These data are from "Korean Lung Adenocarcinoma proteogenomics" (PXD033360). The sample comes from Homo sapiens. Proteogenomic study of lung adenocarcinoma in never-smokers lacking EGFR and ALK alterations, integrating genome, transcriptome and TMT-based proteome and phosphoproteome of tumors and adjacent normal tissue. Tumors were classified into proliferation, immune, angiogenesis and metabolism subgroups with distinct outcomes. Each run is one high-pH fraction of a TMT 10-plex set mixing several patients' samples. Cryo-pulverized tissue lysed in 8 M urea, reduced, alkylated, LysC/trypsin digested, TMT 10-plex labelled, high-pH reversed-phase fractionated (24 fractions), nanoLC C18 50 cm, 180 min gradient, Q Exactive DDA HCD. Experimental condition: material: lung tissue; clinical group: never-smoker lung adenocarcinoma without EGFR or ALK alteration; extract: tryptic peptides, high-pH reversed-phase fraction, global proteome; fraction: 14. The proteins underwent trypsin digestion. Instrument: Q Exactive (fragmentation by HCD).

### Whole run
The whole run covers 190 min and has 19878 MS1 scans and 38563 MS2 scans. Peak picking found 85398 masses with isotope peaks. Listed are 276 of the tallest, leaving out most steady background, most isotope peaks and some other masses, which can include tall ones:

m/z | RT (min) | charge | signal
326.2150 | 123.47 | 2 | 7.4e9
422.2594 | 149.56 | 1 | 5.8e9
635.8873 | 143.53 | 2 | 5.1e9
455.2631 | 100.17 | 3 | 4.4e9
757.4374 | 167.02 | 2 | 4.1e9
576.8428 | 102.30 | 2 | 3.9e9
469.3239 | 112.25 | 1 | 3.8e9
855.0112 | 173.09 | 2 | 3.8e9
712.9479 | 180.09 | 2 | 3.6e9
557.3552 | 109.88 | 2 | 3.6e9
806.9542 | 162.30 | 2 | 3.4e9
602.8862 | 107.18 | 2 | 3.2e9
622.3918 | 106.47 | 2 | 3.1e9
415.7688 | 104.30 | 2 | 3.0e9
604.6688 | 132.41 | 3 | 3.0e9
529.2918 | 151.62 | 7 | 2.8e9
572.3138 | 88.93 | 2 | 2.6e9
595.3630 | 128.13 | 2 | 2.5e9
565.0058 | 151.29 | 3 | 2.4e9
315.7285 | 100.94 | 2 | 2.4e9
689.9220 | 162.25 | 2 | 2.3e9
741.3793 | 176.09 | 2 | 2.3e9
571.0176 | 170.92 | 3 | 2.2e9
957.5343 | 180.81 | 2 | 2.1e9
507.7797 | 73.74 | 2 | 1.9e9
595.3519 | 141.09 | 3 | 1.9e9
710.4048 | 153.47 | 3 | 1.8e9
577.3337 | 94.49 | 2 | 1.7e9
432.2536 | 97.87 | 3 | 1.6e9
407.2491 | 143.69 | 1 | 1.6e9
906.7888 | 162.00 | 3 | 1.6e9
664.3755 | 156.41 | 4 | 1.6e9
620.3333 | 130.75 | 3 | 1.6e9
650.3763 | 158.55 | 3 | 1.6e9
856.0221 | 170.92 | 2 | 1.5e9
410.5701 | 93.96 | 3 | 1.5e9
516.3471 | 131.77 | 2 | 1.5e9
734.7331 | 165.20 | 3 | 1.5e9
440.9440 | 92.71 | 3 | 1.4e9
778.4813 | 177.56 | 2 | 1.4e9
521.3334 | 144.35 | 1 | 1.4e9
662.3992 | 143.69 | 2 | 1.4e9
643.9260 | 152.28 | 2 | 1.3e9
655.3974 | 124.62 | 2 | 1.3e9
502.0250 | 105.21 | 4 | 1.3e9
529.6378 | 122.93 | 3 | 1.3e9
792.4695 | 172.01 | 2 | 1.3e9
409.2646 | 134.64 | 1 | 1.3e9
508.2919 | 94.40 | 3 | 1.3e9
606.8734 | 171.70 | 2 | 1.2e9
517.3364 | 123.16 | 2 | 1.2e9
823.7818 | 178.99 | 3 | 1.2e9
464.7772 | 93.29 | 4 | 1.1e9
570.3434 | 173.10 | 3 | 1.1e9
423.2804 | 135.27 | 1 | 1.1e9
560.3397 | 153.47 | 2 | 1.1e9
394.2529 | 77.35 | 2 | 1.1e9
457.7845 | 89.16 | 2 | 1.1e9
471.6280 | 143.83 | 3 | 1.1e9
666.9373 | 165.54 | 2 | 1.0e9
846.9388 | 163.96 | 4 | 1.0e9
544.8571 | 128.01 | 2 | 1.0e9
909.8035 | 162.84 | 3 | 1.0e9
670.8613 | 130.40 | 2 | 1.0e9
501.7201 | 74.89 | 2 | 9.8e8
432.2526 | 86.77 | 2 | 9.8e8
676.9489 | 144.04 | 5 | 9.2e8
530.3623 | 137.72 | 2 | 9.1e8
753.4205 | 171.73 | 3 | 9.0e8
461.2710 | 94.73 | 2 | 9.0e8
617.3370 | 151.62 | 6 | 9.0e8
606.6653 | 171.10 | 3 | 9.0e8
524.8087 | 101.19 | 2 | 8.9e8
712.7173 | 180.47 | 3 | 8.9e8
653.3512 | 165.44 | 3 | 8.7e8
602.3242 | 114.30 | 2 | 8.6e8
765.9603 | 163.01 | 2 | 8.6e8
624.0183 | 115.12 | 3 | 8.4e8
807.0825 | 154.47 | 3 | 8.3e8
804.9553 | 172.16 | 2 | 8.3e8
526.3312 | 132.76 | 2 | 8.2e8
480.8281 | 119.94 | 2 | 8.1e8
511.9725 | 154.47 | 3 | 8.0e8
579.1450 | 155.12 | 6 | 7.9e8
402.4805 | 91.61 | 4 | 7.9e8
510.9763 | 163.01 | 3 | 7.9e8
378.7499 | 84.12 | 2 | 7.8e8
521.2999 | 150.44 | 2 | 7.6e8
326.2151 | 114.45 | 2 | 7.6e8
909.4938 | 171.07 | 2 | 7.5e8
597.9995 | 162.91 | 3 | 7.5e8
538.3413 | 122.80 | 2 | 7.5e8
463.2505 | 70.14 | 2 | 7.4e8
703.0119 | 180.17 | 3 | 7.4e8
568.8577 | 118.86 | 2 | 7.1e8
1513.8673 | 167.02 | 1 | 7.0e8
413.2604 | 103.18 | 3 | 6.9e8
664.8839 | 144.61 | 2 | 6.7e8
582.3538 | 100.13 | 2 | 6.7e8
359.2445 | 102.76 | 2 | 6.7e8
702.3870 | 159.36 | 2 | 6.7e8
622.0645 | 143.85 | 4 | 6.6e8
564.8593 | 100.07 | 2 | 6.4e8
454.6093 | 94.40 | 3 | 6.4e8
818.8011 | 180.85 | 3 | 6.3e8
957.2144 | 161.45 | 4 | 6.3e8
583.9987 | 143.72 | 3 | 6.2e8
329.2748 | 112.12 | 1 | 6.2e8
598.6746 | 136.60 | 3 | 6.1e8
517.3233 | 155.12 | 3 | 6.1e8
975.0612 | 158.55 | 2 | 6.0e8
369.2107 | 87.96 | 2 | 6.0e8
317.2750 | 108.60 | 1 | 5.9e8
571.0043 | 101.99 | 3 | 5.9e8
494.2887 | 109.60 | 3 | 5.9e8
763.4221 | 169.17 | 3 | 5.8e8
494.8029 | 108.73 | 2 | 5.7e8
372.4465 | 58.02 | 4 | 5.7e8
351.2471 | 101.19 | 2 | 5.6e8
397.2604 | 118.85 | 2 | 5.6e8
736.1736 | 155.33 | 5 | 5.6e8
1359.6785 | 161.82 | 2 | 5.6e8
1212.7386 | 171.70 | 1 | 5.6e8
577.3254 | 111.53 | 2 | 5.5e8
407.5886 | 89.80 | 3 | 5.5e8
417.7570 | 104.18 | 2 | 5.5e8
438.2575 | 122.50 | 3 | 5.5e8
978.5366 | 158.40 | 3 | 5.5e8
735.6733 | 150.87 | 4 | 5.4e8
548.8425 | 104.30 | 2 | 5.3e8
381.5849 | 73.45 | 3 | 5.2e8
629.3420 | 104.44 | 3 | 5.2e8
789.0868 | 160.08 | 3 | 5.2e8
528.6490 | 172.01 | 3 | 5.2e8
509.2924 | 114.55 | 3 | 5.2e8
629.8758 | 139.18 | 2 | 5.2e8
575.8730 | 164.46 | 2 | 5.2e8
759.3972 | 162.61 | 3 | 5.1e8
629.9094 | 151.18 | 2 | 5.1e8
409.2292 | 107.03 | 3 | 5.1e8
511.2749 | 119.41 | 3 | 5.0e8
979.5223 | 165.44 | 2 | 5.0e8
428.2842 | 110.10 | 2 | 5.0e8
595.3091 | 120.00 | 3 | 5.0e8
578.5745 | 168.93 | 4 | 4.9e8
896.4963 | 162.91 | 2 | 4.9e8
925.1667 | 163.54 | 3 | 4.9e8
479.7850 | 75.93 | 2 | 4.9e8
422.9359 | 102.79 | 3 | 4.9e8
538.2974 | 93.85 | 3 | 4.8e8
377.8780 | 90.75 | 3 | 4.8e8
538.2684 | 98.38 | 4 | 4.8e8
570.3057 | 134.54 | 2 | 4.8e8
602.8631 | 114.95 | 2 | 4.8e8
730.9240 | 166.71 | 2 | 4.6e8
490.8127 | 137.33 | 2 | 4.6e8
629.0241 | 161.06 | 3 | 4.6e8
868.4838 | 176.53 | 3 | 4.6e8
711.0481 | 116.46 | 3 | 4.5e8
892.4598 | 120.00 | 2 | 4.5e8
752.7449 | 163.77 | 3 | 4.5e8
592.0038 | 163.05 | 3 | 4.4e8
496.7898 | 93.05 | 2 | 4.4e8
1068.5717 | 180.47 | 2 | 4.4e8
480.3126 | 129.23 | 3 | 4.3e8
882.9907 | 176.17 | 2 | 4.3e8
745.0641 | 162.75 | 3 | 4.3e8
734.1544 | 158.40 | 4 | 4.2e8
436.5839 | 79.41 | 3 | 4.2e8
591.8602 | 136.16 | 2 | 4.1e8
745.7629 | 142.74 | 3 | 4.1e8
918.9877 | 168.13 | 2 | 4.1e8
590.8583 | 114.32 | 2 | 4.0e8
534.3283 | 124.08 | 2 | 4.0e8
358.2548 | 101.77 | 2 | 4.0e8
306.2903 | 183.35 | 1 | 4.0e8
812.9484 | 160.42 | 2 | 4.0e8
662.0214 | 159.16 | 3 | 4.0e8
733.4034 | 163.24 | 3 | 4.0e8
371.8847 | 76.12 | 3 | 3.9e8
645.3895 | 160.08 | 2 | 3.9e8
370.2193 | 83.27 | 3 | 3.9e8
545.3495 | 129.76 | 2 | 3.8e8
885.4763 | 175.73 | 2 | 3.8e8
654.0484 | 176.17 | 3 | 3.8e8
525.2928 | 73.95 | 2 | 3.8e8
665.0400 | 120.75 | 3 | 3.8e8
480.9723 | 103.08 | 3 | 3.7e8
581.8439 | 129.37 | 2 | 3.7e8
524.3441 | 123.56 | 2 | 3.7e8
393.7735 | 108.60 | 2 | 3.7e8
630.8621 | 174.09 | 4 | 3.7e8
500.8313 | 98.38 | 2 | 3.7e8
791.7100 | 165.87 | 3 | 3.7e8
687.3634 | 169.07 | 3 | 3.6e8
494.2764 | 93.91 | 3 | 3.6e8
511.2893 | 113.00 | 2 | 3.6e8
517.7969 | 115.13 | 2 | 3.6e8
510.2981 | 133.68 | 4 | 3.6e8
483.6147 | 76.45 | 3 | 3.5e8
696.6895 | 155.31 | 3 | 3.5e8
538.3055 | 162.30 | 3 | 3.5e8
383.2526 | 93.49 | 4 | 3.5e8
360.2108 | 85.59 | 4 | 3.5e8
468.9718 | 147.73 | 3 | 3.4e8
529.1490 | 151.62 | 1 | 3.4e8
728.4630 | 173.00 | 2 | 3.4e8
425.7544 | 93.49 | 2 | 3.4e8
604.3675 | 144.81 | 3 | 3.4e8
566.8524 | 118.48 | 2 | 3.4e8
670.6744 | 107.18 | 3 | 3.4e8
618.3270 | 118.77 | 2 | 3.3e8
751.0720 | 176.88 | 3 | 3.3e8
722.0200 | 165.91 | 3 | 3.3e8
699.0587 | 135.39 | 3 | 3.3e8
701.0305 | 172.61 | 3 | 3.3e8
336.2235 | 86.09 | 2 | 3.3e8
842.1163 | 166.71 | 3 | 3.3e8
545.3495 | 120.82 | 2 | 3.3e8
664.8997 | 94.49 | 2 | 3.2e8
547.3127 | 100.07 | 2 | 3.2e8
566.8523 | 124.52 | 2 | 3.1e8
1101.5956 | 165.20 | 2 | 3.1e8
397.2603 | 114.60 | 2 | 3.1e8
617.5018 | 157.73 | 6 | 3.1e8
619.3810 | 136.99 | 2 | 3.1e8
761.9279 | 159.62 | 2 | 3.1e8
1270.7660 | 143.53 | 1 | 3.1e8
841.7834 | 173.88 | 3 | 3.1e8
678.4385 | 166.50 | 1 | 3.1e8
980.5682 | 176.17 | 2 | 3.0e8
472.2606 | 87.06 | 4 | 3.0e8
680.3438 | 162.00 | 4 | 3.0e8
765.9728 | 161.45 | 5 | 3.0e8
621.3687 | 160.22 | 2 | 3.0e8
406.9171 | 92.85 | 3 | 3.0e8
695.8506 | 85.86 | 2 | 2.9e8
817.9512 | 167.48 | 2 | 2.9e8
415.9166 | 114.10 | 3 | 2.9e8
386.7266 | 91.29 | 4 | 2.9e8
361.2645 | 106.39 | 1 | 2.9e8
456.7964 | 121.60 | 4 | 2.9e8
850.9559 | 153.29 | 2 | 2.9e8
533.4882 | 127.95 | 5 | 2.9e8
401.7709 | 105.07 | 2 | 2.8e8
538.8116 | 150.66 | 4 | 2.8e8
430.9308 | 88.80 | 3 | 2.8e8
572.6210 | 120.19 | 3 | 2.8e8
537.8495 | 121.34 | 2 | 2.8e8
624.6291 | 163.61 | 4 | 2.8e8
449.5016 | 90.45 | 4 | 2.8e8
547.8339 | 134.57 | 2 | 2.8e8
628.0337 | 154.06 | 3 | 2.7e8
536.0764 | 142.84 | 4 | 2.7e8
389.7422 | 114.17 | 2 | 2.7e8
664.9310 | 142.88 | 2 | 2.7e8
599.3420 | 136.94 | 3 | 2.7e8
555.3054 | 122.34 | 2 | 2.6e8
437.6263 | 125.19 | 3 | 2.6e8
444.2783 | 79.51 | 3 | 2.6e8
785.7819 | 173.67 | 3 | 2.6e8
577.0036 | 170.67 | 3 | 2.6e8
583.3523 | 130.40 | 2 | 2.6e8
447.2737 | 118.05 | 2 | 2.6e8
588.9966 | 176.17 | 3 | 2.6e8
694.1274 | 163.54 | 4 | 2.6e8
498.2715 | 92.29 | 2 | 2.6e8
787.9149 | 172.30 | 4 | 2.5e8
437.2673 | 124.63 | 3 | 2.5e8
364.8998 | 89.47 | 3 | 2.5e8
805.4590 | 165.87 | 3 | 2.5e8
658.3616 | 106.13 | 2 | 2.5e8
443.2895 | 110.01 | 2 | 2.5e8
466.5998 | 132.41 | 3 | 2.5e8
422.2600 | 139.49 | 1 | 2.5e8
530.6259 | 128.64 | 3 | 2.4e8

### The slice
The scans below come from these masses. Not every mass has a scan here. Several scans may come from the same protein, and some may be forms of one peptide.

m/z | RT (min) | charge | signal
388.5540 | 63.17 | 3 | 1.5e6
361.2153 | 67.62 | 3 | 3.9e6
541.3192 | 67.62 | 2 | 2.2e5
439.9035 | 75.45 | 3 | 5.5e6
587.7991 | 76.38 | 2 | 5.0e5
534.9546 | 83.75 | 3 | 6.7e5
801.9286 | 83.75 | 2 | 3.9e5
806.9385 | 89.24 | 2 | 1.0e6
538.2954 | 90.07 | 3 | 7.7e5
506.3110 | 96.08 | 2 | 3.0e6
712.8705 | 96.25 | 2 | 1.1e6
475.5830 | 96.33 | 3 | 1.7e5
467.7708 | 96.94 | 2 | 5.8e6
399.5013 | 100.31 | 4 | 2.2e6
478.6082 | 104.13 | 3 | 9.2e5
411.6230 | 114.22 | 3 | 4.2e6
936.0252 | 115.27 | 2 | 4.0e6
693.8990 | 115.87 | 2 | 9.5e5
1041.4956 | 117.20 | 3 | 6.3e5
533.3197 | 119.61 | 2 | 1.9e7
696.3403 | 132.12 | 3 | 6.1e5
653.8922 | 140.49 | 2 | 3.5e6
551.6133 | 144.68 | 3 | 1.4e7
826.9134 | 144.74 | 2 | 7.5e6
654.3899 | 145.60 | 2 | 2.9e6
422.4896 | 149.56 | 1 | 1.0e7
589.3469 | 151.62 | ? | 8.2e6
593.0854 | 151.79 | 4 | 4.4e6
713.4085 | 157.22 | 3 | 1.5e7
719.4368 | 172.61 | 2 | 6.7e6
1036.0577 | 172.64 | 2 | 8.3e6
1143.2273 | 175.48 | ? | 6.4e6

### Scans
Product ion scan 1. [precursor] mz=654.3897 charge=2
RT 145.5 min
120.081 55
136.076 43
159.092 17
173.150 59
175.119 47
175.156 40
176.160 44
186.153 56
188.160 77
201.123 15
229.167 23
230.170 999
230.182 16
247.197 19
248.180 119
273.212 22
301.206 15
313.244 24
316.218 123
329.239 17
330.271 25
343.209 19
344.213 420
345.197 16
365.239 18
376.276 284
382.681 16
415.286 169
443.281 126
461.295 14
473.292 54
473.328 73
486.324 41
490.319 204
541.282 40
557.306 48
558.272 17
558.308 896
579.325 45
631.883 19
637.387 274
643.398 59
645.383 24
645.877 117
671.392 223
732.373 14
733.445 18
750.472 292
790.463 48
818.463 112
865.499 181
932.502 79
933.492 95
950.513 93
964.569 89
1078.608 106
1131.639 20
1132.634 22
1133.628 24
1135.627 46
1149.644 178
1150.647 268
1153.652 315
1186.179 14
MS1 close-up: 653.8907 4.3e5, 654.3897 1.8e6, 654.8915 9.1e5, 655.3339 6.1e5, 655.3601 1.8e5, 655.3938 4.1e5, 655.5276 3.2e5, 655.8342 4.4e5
Peptide: [+229.1629]-NVDIFNK[+229.1629] [near certain, 99%]
Fragment ions: 230.170 cleaved tag, 558.308 b3, 344.213 b1, 750.472 y4, 376.276 y1, 637.387 y3, 671.392 b4, 490.319 y2, 865.499 y5, 415.286 a2, 443.281 b2, 316.218 a1, 645.877 precursor-NH3++, 818.463 b5, 964.569 y6, 932.502 b6, 643.398 a4, 120.081 imm(F), 473.292 y2-NH3, 790.463 a5, 541.282 b3-NH3, 645.383 precursor-H2O++, 733.445 y4-NH3

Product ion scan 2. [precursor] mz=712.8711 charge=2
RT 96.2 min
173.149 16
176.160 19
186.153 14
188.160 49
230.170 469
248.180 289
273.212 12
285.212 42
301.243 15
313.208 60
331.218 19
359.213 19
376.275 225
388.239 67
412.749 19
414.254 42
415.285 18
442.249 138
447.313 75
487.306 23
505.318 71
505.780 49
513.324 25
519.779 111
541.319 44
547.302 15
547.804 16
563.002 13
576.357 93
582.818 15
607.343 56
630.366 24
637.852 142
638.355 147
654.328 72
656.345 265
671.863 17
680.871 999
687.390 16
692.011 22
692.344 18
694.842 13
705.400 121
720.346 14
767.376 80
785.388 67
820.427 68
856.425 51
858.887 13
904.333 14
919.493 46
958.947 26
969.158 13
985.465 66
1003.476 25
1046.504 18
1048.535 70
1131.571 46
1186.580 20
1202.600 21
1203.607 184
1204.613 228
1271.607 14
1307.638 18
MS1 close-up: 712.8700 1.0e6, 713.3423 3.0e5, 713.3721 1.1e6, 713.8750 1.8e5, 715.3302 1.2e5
Peptide: [+229.1629]-M[+15.9949]EVDEAEK[+229.1629] [very likely, 90%]
Fragment ions: 680.871 precursor-CH4SO++, 230.170 cleaved tag, 656.345 b4-CH4SO, 376.275 y1, 442.249 b2-CH4SO, 705.400 y4, 576.357 y3, 505.318 y2, 1048.535 y7, 820.427 y5, 785.388 b5-CH4SO, 985.465 b7-CH4SO, 856.425 b6-CH4SO, 919.493 y6, 541.319 b3-CH4SO, 487.306 y2-H2O, 687.390 y4-H2O, 720.346 b4

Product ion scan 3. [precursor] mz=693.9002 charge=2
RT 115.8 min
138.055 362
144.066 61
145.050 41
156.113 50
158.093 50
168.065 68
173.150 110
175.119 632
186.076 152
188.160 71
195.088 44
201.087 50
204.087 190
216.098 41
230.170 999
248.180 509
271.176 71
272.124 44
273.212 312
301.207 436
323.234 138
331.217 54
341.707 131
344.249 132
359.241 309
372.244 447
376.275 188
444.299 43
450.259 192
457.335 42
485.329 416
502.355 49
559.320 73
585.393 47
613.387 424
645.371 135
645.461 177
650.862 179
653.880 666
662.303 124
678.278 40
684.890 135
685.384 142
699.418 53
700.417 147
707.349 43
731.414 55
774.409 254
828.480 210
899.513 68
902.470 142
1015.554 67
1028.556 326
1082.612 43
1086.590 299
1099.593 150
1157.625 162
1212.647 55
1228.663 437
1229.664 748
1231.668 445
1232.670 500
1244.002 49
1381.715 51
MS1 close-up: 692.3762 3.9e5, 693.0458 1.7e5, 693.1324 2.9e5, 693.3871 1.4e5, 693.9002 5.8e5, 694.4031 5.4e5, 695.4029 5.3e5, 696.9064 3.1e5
Peptide: [+229.1629]-AALQSQAEALR [near certain, 99%]
Fragment ions: 230.170 cleaved tag, 175.119 y1, 372.244 b2, 301.207 b1, 613.387 b4, 485.329 b3, 1028.556 b8, 273.212 a1, 359.241 y3, 1086.590 y10, 774.409 y7, 828.480 b6, 1099.593 b9, 700.417 b5, 902.470 y8, 685.384 precursor-NH3++, 684.890 precursor-H2O++, 344.249 a2, 559.320 y5, 271.176 y2-NH3, 899.513 b7, 1015.554 y9, 158.093 y1-NH3, 201.087 internal-AE, 585.393 a4, 272.124 internal-AEA, 457.335 a3, 216.098 internal-QS

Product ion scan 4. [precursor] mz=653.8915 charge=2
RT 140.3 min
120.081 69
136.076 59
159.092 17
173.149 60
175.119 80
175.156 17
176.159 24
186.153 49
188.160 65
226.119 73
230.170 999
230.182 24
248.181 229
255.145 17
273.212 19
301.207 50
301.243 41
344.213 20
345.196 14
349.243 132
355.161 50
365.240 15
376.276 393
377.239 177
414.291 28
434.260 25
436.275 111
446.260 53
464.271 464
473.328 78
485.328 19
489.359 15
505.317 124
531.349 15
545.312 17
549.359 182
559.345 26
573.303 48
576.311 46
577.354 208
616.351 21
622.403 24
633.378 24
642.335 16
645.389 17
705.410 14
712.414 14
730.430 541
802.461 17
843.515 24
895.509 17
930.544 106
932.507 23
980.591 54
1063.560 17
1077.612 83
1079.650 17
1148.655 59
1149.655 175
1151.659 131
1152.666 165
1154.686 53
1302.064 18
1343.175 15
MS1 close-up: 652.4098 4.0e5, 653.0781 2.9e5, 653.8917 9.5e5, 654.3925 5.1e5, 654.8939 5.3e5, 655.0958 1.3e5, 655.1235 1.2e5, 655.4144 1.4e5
Peptide: [+229.1629]-FSLPQEK[+229.1629] [near certain, 99%]
Fragment ions: 230.170 cleaved tag, 730.430 y4, 464.271 b2, 376.276 y1, 577.354 b3, 549.359 a3, 377.239 b1, 349.243 a1, 505.317 y2, 436.275 a2, 930.544 y6, 226.119 internal-PQ, 120.081 imm(F), 446.260 b2-H2O, 355.161 internal-PQE, 559.345 b3-H2O, 633.378 y3, 843.515 y5, 616.351 y3-NH3, 802.461 b5, 712.414 y4-H2O

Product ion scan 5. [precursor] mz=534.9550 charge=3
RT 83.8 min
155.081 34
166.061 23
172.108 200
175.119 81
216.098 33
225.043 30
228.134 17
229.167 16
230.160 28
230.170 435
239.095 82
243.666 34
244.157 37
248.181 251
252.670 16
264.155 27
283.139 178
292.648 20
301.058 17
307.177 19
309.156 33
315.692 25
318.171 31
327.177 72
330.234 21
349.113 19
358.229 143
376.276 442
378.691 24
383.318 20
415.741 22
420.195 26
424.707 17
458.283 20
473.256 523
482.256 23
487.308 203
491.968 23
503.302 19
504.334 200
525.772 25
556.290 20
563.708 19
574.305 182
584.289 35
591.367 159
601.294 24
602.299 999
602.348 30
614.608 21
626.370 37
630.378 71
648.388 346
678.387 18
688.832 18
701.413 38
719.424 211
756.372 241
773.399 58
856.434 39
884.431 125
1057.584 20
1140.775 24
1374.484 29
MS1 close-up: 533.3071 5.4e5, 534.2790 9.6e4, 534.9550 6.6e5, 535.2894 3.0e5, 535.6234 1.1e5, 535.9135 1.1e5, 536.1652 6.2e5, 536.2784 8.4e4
Peptide: [+229.1629]-QDEPGQAGSQK[+229.1629] [near certain, 99%]
Fragment ions: 602.299 b3, 473.256 b2, 376.276 y1, 230.170 cleaved tag, 648.388 y4, 756.372 b5, 719.424 y5, 487.308 y2-NH3, 504.334 y2, 574.305 a3, 283.139 internal-PGQ, 591.367 y3, 358.229 b1, 884.431 b6, 630.378 y4-H2O, 856.434 a6, 701.413 y5-H2O, 244.157 y2-NH3++, 584.289 b3-H2O, 155.081 internal-PG, 216.098 internal-SQ, 315.692 y4-H2O++, 330.234 a1, 252.670 y2++

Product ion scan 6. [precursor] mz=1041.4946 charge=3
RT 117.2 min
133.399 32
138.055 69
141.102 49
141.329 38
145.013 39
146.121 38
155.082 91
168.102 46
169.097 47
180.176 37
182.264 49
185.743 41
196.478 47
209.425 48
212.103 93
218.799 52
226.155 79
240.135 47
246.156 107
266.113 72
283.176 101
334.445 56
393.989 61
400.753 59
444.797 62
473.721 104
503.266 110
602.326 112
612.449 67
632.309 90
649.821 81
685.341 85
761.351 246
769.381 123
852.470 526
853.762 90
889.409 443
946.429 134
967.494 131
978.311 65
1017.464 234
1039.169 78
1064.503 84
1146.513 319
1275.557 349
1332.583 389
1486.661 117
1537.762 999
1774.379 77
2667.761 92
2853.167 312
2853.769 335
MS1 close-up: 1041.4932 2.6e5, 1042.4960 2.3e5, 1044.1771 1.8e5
Peptide: [+229.1629]-SGEEEQGAEEGPGVPAATTEDHIQVEAR [near certain, 99%]
Fragment ions: 1537.762 y14, 852.470 y7, 889.409 b6, 1332.583 b11, 1275.557 b10, 1146.513 b9, 761.351 b5, 1017.464 b8, 946.429 b7, 967.494 y8, 769.381 y14++, 1486.661 b13, 602.326 y5, 503.266 b3, 246.156 y2, 212.103 internal-GPG, 155.082 internal-GP, 632.309 b4, 685.341 y12++, 649.821 y11++, 141.102 internal-PA-CO, 240.135 internal-PAA, 169.097 internal-PA

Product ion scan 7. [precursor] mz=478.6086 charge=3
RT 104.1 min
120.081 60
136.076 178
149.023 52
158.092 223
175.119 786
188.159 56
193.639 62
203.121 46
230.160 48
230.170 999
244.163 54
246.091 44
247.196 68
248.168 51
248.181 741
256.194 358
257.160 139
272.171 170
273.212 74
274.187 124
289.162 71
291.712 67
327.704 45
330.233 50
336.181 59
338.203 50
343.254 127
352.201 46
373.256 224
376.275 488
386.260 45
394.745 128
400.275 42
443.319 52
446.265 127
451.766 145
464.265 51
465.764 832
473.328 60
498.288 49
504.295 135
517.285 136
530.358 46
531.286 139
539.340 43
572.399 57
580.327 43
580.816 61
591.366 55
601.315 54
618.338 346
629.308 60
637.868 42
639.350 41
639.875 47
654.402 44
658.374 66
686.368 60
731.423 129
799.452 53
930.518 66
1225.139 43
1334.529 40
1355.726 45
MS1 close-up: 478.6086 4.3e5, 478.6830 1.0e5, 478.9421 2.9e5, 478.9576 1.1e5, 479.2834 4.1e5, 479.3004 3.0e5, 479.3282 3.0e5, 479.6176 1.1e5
Peptide: [+229.1629]-RESTLNMVVR [near certain, 99%]
Fragment ions: 230.170 cleaved tag, 465.764 b6++, 175.119 y1, 618.338 y5, 373.256 y3, 158.092 y1-NH3, 257.160 y2-NH3, 531.286 b7++, 504.295 y4, 731.423 y6, 274.187 y2, 930.518 b6, 193.639 b1++, 580.816 b8++, 686.368 b4-NH3, 601.315 y5-NH3, 799.452 b5-NH3, 498.288 b2-NH3, 352.201 b4++

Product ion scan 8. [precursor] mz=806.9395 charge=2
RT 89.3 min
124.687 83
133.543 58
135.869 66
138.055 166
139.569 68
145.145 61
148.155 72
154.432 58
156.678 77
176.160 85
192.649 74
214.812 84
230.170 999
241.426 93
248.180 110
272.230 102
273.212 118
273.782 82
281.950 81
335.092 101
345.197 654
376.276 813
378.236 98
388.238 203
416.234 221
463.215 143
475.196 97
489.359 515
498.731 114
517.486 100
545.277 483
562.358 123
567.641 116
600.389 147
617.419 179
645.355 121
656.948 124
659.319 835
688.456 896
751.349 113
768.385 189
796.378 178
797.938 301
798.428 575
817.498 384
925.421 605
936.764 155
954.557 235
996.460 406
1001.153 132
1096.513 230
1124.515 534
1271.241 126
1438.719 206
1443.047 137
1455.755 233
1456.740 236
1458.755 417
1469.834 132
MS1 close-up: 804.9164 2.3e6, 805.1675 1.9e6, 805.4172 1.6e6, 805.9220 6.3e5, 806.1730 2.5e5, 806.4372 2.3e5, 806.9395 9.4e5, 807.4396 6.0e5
Peptide: [+229.1629]-DAENHEAQLK[+229.1629] [near certain, 99%]
Fragment ions: 230.170 cleaved tag, 688.456 y4, 659.319 b4, 376.276 y1, 345.197 b1, 925.421 b6, 798.428 precursor-NH3++, 1124.515 b8, 489.359 y2, 545.277 b3, 996.460 b7, 817.498 y5, 797.938 precursor-H2O++, 954.557 y6, 416.234 b2, 388.238 a2, 768.385 a5, 617.419 y3, 796.378 b5, 600.389 y3-NH3, 463.215 b6++, 498.731 b7++

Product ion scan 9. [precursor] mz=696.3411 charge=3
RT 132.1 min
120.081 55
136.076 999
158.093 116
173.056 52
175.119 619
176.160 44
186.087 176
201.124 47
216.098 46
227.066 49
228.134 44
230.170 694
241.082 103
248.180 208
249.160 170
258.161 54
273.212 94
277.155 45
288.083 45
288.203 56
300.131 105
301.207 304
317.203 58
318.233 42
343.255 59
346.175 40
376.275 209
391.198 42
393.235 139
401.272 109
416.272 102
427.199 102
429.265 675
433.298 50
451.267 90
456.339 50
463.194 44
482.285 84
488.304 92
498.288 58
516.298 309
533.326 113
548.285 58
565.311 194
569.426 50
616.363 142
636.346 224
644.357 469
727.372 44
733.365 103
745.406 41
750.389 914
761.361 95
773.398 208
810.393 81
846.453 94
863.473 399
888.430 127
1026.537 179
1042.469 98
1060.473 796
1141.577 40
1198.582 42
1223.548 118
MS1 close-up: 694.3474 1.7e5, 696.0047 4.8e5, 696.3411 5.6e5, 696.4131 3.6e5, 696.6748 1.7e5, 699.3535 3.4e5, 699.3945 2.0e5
Peptide: [+229.1629]-AQSQEDGDYINANYIR via the M+1 peak [near certain, 99%]
Fragment ions: 136.076 imm(Y), 750.389 y6, 1060.473 b8, 230.170 cleaved tag, 429.265 b2, 175.119 y1, 644.357 b4, 863.473 y7, 516.298 b3, 301.207 b1, 636.346 y5, 773.398 b5, 565.311 y4, 1026.537 y8, 186.087 internal-NA, 249.160 internal-YI-CO, 616.363 a4, 888.430 b6, 1223.548 b9, 158.093 y1-NH3, 401.272 a2, 300.131 internal-NAN, 733.365 y6-NH3, 1042.469 b8-H2O, 846.453 y7-NH3, 273.212 a1, 488.304 a3, 451.267 y3, 498.288 b3-H2O, 548.285 y4-NH3, 288.203 y2, 173.056 internal-DG, 216.098 internal-QS, 288.083 internal-DGD, 277.155 internal-YI, 228.134 internal-IN, 463.194 internal-NANY, 391.198 internal-YIN, 1198.582 y10, 745.406 a5

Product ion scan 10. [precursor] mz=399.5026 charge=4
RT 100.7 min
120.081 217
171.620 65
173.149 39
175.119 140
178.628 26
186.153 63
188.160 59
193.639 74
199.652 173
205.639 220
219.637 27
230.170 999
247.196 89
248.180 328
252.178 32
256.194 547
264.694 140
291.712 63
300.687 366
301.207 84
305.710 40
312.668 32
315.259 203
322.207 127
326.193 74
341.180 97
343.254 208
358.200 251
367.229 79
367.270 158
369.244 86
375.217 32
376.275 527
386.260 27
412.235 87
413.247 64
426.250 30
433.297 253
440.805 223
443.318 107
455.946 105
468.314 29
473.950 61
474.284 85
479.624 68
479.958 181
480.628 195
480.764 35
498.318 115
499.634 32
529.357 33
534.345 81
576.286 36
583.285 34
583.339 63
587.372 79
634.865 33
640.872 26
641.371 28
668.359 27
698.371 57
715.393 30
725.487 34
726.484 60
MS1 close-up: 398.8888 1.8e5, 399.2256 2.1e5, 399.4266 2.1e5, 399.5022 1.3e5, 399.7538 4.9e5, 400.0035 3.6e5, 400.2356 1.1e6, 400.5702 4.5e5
Peptide: [+229.1629]-RVDDFK[+229.1629]K[+229.1629] [near certain, 99%]
Fragment ions: 230.170 cleaved tag, 376.275 y1, 300.687 b3++, 358.200 b4++, 440.805 y3++, 120.081 imm(F), 367.270 y2++, 498.318 y4++, 193.639 b1++, 583.339 b3-NH3, 698.371 b4-NH3, 715.393 b4, 468.314 b2-NH3

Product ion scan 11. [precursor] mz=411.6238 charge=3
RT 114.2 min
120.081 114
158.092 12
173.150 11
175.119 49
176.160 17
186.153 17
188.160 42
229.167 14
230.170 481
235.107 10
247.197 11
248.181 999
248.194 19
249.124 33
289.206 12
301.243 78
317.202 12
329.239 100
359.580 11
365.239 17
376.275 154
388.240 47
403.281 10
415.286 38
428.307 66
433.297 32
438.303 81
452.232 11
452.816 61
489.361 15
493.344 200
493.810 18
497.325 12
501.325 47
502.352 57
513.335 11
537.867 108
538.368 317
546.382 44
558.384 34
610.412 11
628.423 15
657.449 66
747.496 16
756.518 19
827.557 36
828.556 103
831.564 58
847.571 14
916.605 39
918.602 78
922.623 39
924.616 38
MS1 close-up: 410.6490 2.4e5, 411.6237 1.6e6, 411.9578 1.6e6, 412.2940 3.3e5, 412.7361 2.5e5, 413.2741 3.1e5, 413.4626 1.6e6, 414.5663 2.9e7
Peptide: not identified

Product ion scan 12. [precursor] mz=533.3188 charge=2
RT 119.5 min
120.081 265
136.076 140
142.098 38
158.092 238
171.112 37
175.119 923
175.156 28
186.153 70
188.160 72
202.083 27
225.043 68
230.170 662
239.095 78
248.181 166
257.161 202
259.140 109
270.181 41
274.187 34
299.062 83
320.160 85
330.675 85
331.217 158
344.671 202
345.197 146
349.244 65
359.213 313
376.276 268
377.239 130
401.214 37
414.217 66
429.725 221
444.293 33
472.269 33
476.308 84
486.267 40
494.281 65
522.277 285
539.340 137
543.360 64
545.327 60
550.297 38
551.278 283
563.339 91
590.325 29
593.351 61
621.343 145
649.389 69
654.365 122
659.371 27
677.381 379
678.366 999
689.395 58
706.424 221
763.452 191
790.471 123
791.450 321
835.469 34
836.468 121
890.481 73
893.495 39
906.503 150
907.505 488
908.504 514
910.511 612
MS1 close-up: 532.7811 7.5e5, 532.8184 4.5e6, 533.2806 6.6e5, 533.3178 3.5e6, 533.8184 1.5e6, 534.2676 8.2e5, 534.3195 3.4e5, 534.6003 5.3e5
Peptide: [+229.1629]-FVSNITR [very likely, 85%]
Fragment ions: 175.119 y1, 230.170 cleaved tag, 677.381 b4, 120.081 imm(F), 158.092 y1-NH3, 345.197 y6++, 377.239 b1, 790.471 b5, 259.140 y2-NH3, 563.339 b3, 476.308 b2, 649.389 a4, 349.244 a1, 545.327 b3-H2O, 689.395 y6, 486.267 y4-NH3, 590.325 y5, 659.371 b4-H2O

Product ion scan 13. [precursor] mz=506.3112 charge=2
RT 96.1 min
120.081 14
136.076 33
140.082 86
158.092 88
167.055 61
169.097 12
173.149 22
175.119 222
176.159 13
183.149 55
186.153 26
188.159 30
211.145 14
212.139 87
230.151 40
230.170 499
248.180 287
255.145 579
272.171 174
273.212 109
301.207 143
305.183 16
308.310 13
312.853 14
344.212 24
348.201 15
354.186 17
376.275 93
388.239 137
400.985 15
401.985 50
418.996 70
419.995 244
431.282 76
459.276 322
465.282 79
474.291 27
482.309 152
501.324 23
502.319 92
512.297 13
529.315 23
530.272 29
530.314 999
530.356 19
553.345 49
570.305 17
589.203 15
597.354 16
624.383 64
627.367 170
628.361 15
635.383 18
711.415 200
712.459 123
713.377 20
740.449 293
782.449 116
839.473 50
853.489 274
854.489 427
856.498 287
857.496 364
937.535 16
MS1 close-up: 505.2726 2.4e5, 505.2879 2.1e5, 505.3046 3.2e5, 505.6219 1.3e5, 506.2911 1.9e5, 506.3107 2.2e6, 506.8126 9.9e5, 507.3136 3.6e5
Peptide: [+229.1629]-ASAAPLPR [near certain, 99%]
Fragment ions: 530.314 b4, 255.145 y2-NH3, 230.170 cleaved tag, 459.276 b3, 740.449 b6, 175.119 y1, 711.415 y7, 272.171 y2, 627.367 b5, 482.309 y4, 301.207 b1, 388.239 b2, 712.459 a6, 273.212 a1, 502.319 a4, 158.092 y1-NH3, 465.282 y4-NH3, 431.282 a3, 624.383 y6, 183.149 internal-PL-CO, 553.345 y5, 211.145 internal-PL, 512.297 b4-H2O, 169.097 internal-AP

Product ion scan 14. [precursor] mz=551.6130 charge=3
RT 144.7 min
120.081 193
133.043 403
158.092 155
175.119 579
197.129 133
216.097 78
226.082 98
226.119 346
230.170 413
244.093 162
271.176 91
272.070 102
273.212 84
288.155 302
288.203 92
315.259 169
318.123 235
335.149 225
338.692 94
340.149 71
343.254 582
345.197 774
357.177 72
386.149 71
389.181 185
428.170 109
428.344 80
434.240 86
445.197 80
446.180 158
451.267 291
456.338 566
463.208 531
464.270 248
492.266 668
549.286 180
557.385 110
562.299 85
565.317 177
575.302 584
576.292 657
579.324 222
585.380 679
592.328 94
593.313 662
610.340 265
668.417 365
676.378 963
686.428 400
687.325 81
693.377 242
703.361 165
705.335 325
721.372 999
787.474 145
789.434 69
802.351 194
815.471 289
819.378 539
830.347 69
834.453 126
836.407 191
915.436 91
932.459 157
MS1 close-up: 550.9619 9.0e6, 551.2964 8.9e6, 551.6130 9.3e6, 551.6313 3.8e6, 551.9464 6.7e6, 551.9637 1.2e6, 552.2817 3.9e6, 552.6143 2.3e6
Peptide: [+229.1629]-DFTQLNELQC[+57.0215]R [near certain, 99%]
Fragment ions: 721.372 b4, 345.197 b1, 492.266 b2, 593.313 b3, 576.292 y4, 575.302 b3-H2O, 175.119 y1, 819.378 y6, 463.208 y3, 230.170 cleaved tag, 133.043 imm(C(cam)), 705.335 y5, 464.270 a2, 693.377 a4, 318.123 y2-NH3, 335.149 y2, 802.351 y6-NH3, 120.081 imm(F), 565.317 a3, 703.361 b4-H2O, 244.093 internal-NE, 446.180 y3-NH3, 932.459 y7, 158.092 y1-NH3, 834.453 b5, 226.082 internal-NE-H2O, 915.436 y7-NH3, 687.325 y5-H2O, 445.197 y3-H2O, 216.097 internal-NE-CO, 357.177 internal-LNE

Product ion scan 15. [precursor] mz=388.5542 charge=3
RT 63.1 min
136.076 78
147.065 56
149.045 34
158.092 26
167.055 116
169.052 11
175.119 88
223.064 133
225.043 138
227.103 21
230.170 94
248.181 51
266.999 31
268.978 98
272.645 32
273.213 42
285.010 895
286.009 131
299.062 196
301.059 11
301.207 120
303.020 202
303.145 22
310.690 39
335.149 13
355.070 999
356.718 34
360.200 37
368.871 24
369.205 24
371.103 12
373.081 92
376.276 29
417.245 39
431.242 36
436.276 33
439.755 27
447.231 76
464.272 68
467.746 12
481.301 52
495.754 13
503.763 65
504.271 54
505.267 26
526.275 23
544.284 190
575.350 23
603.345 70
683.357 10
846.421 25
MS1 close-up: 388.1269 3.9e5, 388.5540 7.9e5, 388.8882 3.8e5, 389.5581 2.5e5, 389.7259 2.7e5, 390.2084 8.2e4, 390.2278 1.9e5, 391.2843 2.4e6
Peptide: [+229.1629]-AYRPSGQR [near certain, 99%]
Fragment ions: 544.284 y5, 301.207 b1, 230.170 cleaved tag, 175.119 y1, 136.076 imm(Y), 447.231 y4, 603.345 b3-NH3, 464.272 b2, 273.213 a1, 310.690 b3++, 360.200 y3, 431.242 b6++, 436.276 a2, 272.645 y5++, 158.092 y1-NH3, 846.421 y7-NH3, 526.275 y5-H2O, 683.357 y6-NH3

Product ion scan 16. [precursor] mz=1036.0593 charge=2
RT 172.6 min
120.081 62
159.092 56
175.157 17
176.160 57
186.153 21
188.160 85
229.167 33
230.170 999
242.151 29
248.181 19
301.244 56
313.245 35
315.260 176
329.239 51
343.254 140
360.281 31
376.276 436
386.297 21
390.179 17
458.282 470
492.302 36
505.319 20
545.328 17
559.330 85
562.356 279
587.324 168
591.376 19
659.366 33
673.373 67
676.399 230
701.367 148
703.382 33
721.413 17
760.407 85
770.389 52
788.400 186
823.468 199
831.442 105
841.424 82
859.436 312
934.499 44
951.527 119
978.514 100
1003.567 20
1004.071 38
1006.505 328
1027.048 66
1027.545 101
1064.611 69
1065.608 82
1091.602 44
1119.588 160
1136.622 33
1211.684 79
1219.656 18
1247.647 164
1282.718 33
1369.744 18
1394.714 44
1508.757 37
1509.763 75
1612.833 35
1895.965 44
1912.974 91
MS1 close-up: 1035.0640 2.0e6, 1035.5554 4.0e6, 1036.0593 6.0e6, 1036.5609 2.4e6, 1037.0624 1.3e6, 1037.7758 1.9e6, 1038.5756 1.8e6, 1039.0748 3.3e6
Peptide: unassigned

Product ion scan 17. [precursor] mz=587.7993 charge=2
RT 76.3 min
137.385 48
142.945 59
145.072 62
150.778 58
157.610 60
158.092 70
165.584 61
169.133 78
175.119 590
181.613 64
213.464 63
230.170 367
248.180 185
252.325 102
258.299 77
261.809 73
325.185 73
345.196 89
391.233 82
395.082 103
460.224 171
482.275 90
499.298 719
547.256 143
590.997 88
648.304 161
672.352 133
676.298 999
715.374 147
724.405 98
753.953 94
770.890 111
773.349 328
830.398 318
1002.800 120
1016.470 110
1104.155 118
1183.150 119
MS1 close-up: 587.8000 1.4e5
Peptide: [+229.1629]-DDSEPVQR [near certain, 99%]
Fragment ions: 676.298 b4, 499.298 y4, 175.119 y1, 230.170 cleaved tag, 773.349 b5, 830.398 y7, 460.224 b2, 648.304 a4, 715.374 y6, 547.256 b3, 482.275 y4-NH3, 345.196 b1, 325.185 internal-PVQ, 158.092 y1-NH3

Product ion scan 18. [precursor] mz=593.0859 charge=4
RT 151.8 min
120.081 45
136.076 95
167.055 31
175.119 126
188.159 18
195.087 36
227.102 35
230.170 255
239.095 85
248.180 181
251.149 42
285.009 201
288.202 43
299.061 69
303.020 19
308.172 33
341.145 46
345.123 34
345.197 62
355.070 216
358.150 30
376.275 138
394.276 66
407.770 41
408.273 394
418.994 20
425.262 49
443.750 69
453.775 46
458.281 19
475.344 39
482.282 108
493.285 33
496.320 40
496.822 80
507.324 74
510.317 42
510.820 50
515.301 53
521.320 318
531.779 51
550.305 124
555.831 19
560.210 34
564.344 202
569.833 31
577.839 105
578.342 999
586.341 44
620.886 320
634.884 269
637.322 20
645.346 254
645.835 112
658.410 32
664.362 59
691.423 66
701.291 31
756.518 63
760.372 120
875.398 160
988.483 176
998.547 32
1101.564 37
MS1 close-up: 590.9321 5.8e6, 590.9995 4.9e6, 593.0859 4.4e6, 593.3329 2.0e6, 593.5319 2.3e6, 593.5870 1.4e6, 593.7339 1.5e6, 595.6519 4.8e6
Peptide: [+229.1629]-DLK[+229.1629]PENILLDDYGHIR [near certain, 99%]
Fragment ions: 578.342 b6++, 408.273 b3++, 521.320 b5++, 634.884 b7++, 230.170 cleaved tag, 645.346 y5, 988.483 y8, 875.398 y7, 175.119 y1, 760.372 y6, 482.282 y4, 136.076 imm(Y), 691.423 b8++, 345.197 b1, 425.262 y3, 341.145 internal-PEN, 288.202 y2, 251.149 internal-HI, 1101.564 y9, 195.087 internal-GH, 227.102 internal-PE, 308.172 internal-GHI, 569.833 b6-NH3++, 358.150 internal-YGH, 458.281 b2

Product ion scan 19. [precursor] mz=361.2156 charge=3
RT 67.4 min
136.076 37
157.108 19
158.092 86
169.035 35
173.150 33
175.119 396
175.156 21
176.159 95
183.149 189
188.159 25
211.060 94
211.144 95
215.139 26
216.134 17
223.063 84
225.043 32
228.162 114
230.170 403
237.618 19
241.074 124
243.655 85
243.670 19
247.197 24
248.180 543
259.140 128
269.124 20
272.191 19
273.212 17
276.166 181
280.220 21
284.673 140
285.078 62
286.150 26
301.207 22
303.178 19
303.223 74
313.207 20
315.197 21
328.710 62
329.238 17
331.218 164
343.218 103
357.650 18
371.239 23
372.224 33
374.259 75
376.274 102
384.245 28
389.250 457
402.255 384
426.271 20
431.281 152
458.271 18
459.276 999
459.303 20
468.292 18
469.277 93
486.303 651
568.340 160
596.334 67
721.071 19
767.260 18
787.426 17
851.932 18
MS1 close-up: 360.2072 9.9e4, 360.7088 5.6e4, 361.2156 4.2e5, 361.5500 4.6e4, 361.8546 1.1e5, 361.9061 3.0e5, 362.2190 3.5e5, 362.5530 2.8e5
Peptide: [+229.1629]-TAGHPLTR [near certain, 99%]
Fragment ions: 459.276 b3, 486.303 y4, 389.250 y3, 230.170 cleaved tag, 175.119 y1, 402.255 b2, 183.149 internal-PL-CO, 276.166 y2, 331.218 b1, 568.340 a4, 431.281 a3, 259.140 y2-NH3, 211.144 internal-PL, 469.277 y4-NH3, 158.092 y1-NH3, 243.655 y4++, 374.259 a2, 303.223 a1, 596.334 b4, 372.224 y3-NH3, 384.245 b2-H2O, 215.139 internal-LT, 371.239 y3-H2O, 157.108 y1-H2O, 303.178 y5-H2O++, 468.292 y4-H2O

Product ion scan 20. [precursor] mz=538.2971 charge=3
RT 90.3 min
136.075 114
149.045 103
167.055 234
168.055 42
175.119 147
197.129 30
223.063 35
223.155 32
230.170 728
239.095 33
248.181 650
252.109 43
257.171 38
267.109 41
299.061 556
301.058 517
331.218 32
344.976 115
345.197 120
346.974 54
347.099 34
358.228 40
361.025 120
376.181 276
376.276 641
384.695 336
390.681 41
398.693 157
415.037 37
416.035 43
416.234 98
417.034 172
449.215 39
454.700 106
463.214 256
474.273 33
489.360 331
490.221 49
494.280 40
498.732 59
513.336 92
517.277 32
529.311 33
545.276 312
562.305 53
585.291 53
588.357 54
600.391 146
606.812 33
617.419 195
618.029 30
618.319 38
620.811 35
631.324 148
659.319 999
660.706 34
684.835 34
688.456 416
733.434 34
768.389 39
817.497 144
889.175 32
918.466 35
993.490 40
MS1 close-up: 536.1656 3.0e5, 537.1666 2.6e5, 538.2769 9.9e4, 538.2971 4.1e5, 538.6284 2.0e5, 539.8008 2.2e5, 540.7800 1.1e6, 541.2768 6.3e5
The same neutral mass as scan 8, in a different charge state. Recurring here: that scan's b4, b6++, b7++, y1, y2, y3, y4 and y5.
Peptide: [+229.1629]-DAENHEAQLK[+229.1629] [near certain, 99%]
Fragment ions: 659.319 b4, 230.170 cleaved tag, 376.276 y1, 688.456 y4, 489.360 y2, 545.276 b3, 463.214 b6++, 617.419 y3, 398.693 b5++, 631.324 a4, 600.391 y3-NH3, 817.497 y5, 345.197 b1, 454.700 b6-NH3++, 416.234 b2, 498.732 b7++, 490.221 b7-NH3++, 252.109 internal-NH, 267.109 internal-HE, 517.277 a3

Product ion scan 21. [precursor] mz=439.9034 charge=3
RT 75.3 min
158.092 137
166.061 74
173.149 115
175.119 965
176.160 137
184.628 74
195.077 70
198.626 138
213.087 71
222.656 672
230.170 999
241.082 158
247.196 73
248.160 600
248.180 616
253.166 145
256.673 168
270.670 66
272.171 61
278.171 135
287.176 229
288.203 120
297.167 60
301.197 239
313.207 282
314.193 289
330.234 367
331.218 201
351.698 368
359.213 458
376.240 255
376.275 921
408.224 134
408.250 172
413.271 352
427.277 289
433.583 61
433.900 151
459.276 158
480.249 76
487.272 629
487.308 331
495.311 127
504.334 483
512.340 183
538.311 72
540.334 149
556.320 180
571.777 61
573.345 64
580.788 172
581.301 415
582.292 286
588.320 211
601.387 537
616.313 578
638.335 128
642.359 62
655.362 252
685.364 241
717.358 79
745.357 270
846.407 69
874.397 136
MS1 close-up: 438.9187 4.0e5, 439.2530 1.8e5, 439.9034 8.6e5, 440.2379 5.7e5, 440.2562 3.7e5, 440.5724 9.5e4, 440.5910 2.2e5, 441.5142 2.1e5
Peptide: [+229.1629]-EQEEELRR [near certain, 99%]
Fragment ions: 230.170 cleaved tag, 175.119 y1, 222.656 y3++, 487.272 b2, 616.313 b3, 359.213 b1, 351.698 y5++, 314.193 y2-NH3, 427.277 y3-NH3, 313.207 y2-H2O, 745.357 b4, 685.364 y5-NH3, 287.176 y4++, 588.320 a3, 331.218 y2, 556.320 y4-NH3, 459.276 a2, 433.900 precursor-H2O+++, 158.092 y1-NH3, 874.397 b5, 278.171 y4-H2O++, 717.358 a4, 480.249 y7++, 846.407 a5, 573.345 y4

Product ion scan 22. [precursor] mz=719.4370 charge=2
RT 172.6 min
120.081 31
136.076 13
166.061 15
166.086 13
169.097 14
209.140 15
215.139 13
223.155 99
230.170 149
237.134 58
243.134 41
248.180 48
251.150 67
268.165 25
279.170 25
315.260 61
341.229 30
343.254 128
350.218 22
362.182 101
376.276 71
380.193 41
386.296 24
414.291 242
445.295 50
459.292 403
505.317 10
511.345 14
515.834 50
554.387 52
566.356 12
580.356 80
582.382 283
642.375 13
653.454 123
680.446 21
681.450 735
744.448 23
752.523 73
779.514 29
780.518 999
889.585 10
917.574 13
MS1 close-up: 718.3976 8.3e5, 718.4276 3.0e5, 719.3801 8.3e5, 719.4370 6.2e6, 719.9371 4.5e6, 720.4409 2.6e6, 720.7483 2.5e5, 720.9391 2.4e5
Peptide: [+229.1629]-IAPAVVHIELF [near certain, 99%]
Fragment ions: 780.518 b6, 681.450 b5, 459.292 b7++, 582.382 b4, 414.291 b2, 230.170 cleaved tag, 343.254 b1, 653.454 a5, 362.182 internal-HIE-H2O, 223.155 internal-HI-CO, 580.356 b9++, 752.523 a6, 251.150 internal-HI, 315.260 a1, 237.134 internal-VH, 554.387 a4, 515.834 b8++, 380.193 internal-HIE, 243.134 internal-IE, 120.081 imm(F), 268.165 internal-PAV, 279.170 y2, 386.296 a2, 350.218 internal-VHI, 209.140 internal-VH-CO, 169.097 internal-AP, 511.345 b3, 166.086 y1, 215.139 internal-IE-CO, 917.574 b7, 889.585 a7

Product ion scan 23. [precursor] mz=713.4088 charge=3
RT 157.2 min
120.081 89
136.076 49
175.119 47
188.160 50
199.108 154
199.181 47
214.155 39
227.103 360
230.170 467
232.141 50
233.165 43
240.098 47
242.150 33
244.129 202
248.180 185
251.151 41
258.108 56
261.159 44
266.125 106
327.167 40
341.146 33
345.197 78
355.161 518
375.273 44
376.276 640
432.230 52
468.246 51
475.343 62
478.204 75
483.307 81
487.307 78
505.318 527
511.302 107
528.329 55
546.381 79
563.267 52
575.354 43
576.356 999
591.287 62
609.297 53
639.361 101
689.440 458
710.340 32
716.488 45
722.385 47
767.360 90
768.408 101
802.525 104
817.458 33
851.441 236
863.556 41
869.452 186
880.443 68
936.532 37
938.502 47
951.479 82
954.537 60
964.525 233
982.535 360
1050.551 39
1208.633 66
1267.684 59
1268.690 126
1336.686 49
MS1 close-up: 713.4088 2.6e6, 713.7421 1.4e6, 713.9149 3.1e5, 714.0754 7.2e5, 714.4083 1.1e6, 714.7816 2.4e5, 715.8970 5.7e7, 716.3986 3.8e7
Peptide: FLLHQETLPEQLLAEK[+229.1629] [near certain, 99%]
Fragment ions: 576.356 y3, 376.276 y1, 505.318 y2, 355.161 internal-PEQ, 230.170 cleaved tag, 689.440 y4, 227.103 internal-PE, 982.535 b8, 851.441 b7-H2O, 964.525 b8-H2O, 869.452 b7, 199.108 internal-PE-CO, 511.302 b4, 266.125 internal-HQ, 802.525 y5, 768.408 b6, 639.361 b5, 120.081 imm(F), 483.307 a4, 487.307 y2-H2O, 1208.633 b10, 954.537 a8, 258.108 internal-QE, 468.246 internal-LPEQ, 1336.686 b11, 240.098 internal-QE-H2O, 261.159 b2, 233.165 a2, 251.151 internal-LH, 214.155 internal-QL-CO, 817.458 b14++, 242.150 internal-QL

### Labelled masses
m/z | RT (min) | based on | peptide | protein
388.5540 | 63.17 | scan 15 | [+229.1629]-AYRPSGQR | PIEZO1
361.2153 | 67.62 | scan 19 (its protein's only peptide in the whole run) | [+229.1629]-TAGHPLTR | PTPN7 (rests on one peptide)
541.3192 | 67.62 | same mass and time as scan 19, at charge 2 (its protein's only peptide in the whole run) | [+229.1629]-TAGHPLTR | PTPN7 (rests on one peptide)
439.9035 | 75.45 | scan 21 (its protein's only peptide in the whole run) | [+229.1629]-EQEEELRR | HDGFL2 (rests on one peptide)
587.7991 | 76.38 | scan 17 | [+229.1629]-DDSEPVQR | G3BP2
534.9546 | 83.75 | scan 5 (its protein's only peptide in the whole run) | [+229.1629]-QDEPGQAGSQK[+229.1629] | ARID2 (rests on one peptide)
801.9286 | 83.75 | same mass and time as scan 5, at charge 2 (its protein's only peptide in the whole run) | [+229.1629]-QDEPGQAGSQK[+229.1629] | ARID2 (rests on one peptide)
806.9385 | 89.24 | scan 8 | [+229.1629]-DAENHEAQLK[+229.1629] | NUDC
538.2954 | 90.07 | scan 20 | [+229.1629]-DAENHEAQLK[+229.1629] | NUDC
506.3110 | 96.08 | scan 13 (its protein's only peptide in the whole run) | [+229.1629]-ASAAPLPR | FUT11 (rests on one peptide)
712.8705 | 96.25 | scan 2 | [+229.1629]-M[+15.9949]EVDEAEK[+229.1629] | PSMD1
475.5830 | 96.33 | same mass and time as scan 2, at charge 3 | [+229.1629]-M[+15.9949]EVDEAEK[+229.1629] | PSMD1
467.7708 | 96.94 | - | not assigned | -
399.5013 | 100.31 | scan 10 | [+229.1629]-RVDDFK[+229.1629]K[+229.1629] | CAVIN1
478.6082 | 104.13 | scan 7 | [+229.1629]-RESTLNMVVR | HTRA1
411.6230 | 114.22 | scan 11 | not assigned | -
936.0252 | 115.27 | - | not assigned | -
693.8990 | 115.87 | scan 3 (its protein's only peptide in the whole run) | [+229.1629]-AALQSQAEALR | IRGQ (rests on one peptide)
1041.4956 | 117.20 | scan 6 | [+229.1629]-SGEEEQGAEEGPGVPAATTEDHIQVEAR | PIEZO1
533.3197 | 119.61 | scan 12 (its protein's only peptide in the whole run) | [+229.1629]-FVSNITR | DNMT1 (rests on one peptide)
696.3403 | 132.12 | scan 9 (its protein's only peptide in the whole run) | [+229.1629]-AQSQEDGDYINANYIR via the M+1 peak | PTPN7 (rests on one peptide)
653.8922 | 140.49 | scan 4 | [+229.1629]-FSLPQEK[+229.1629] | NUP133
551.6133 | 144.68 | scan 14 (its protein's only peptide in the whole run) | [+229.1629]-DFTQLNELQC[+57.0215]R | GPX2 (rests on one peptide)
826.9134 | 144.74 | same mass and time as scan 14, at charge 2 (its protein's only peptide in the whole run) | [+229.1629]-DFTQLNELQC[+57.0215]R | GPX2 (rests on one peptide)
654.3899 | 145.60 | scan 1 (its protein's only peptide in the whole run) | [+229.1629]-NVDIFNK[+229.1629] | SENP3 (rests on one peptide)
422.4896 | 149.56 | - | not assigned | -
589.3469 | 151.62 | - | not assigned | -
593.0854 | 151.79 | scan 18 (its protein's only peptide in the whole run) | [+229.1629]-DLK[+229.1629]PENILLDDYGHIR | GRK5 (rests on one peptide)
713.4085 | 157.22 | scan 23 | FLLHQETLPEQLLAEK[+229.1629] | NUP133
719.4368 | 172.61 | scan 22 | [+229.1629]-IAPAVVHIELF | HTRA1 (or a close relative)
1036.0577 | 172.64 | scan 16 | not assigned | -
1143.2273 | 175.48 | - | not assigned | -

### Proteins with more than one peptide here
- Scans 4 and 23: 2 peptides of Nuclear pore complex protein Nup133 (NUP133, Q8WUM0). These scans cover residues 435-441 and 1001-1016 of its 1156 residues.
- Scans 6 and 15: 2 peptides of Piezo-type mechanosensitive ion channel component 1 (PIEZO1, Q92508). These scans cover residues 334-341 and 1820-1847 of its 2521 residues.
- Scans 7 and 22: 2 peptides of Serine protease HTRA1 (HTRA1, Q92743). These scans cover residues 179-189 and 454-463 of its 480 residues. 1 of the peptides could also come from a close relative.
- Scans 9 and 19: 2 peptides of Tyrosine-protein phosphatase non-receptor type 7 (PTPN7, P35236). These scans cover residues 77-84 and 141-156 of its 360 residues.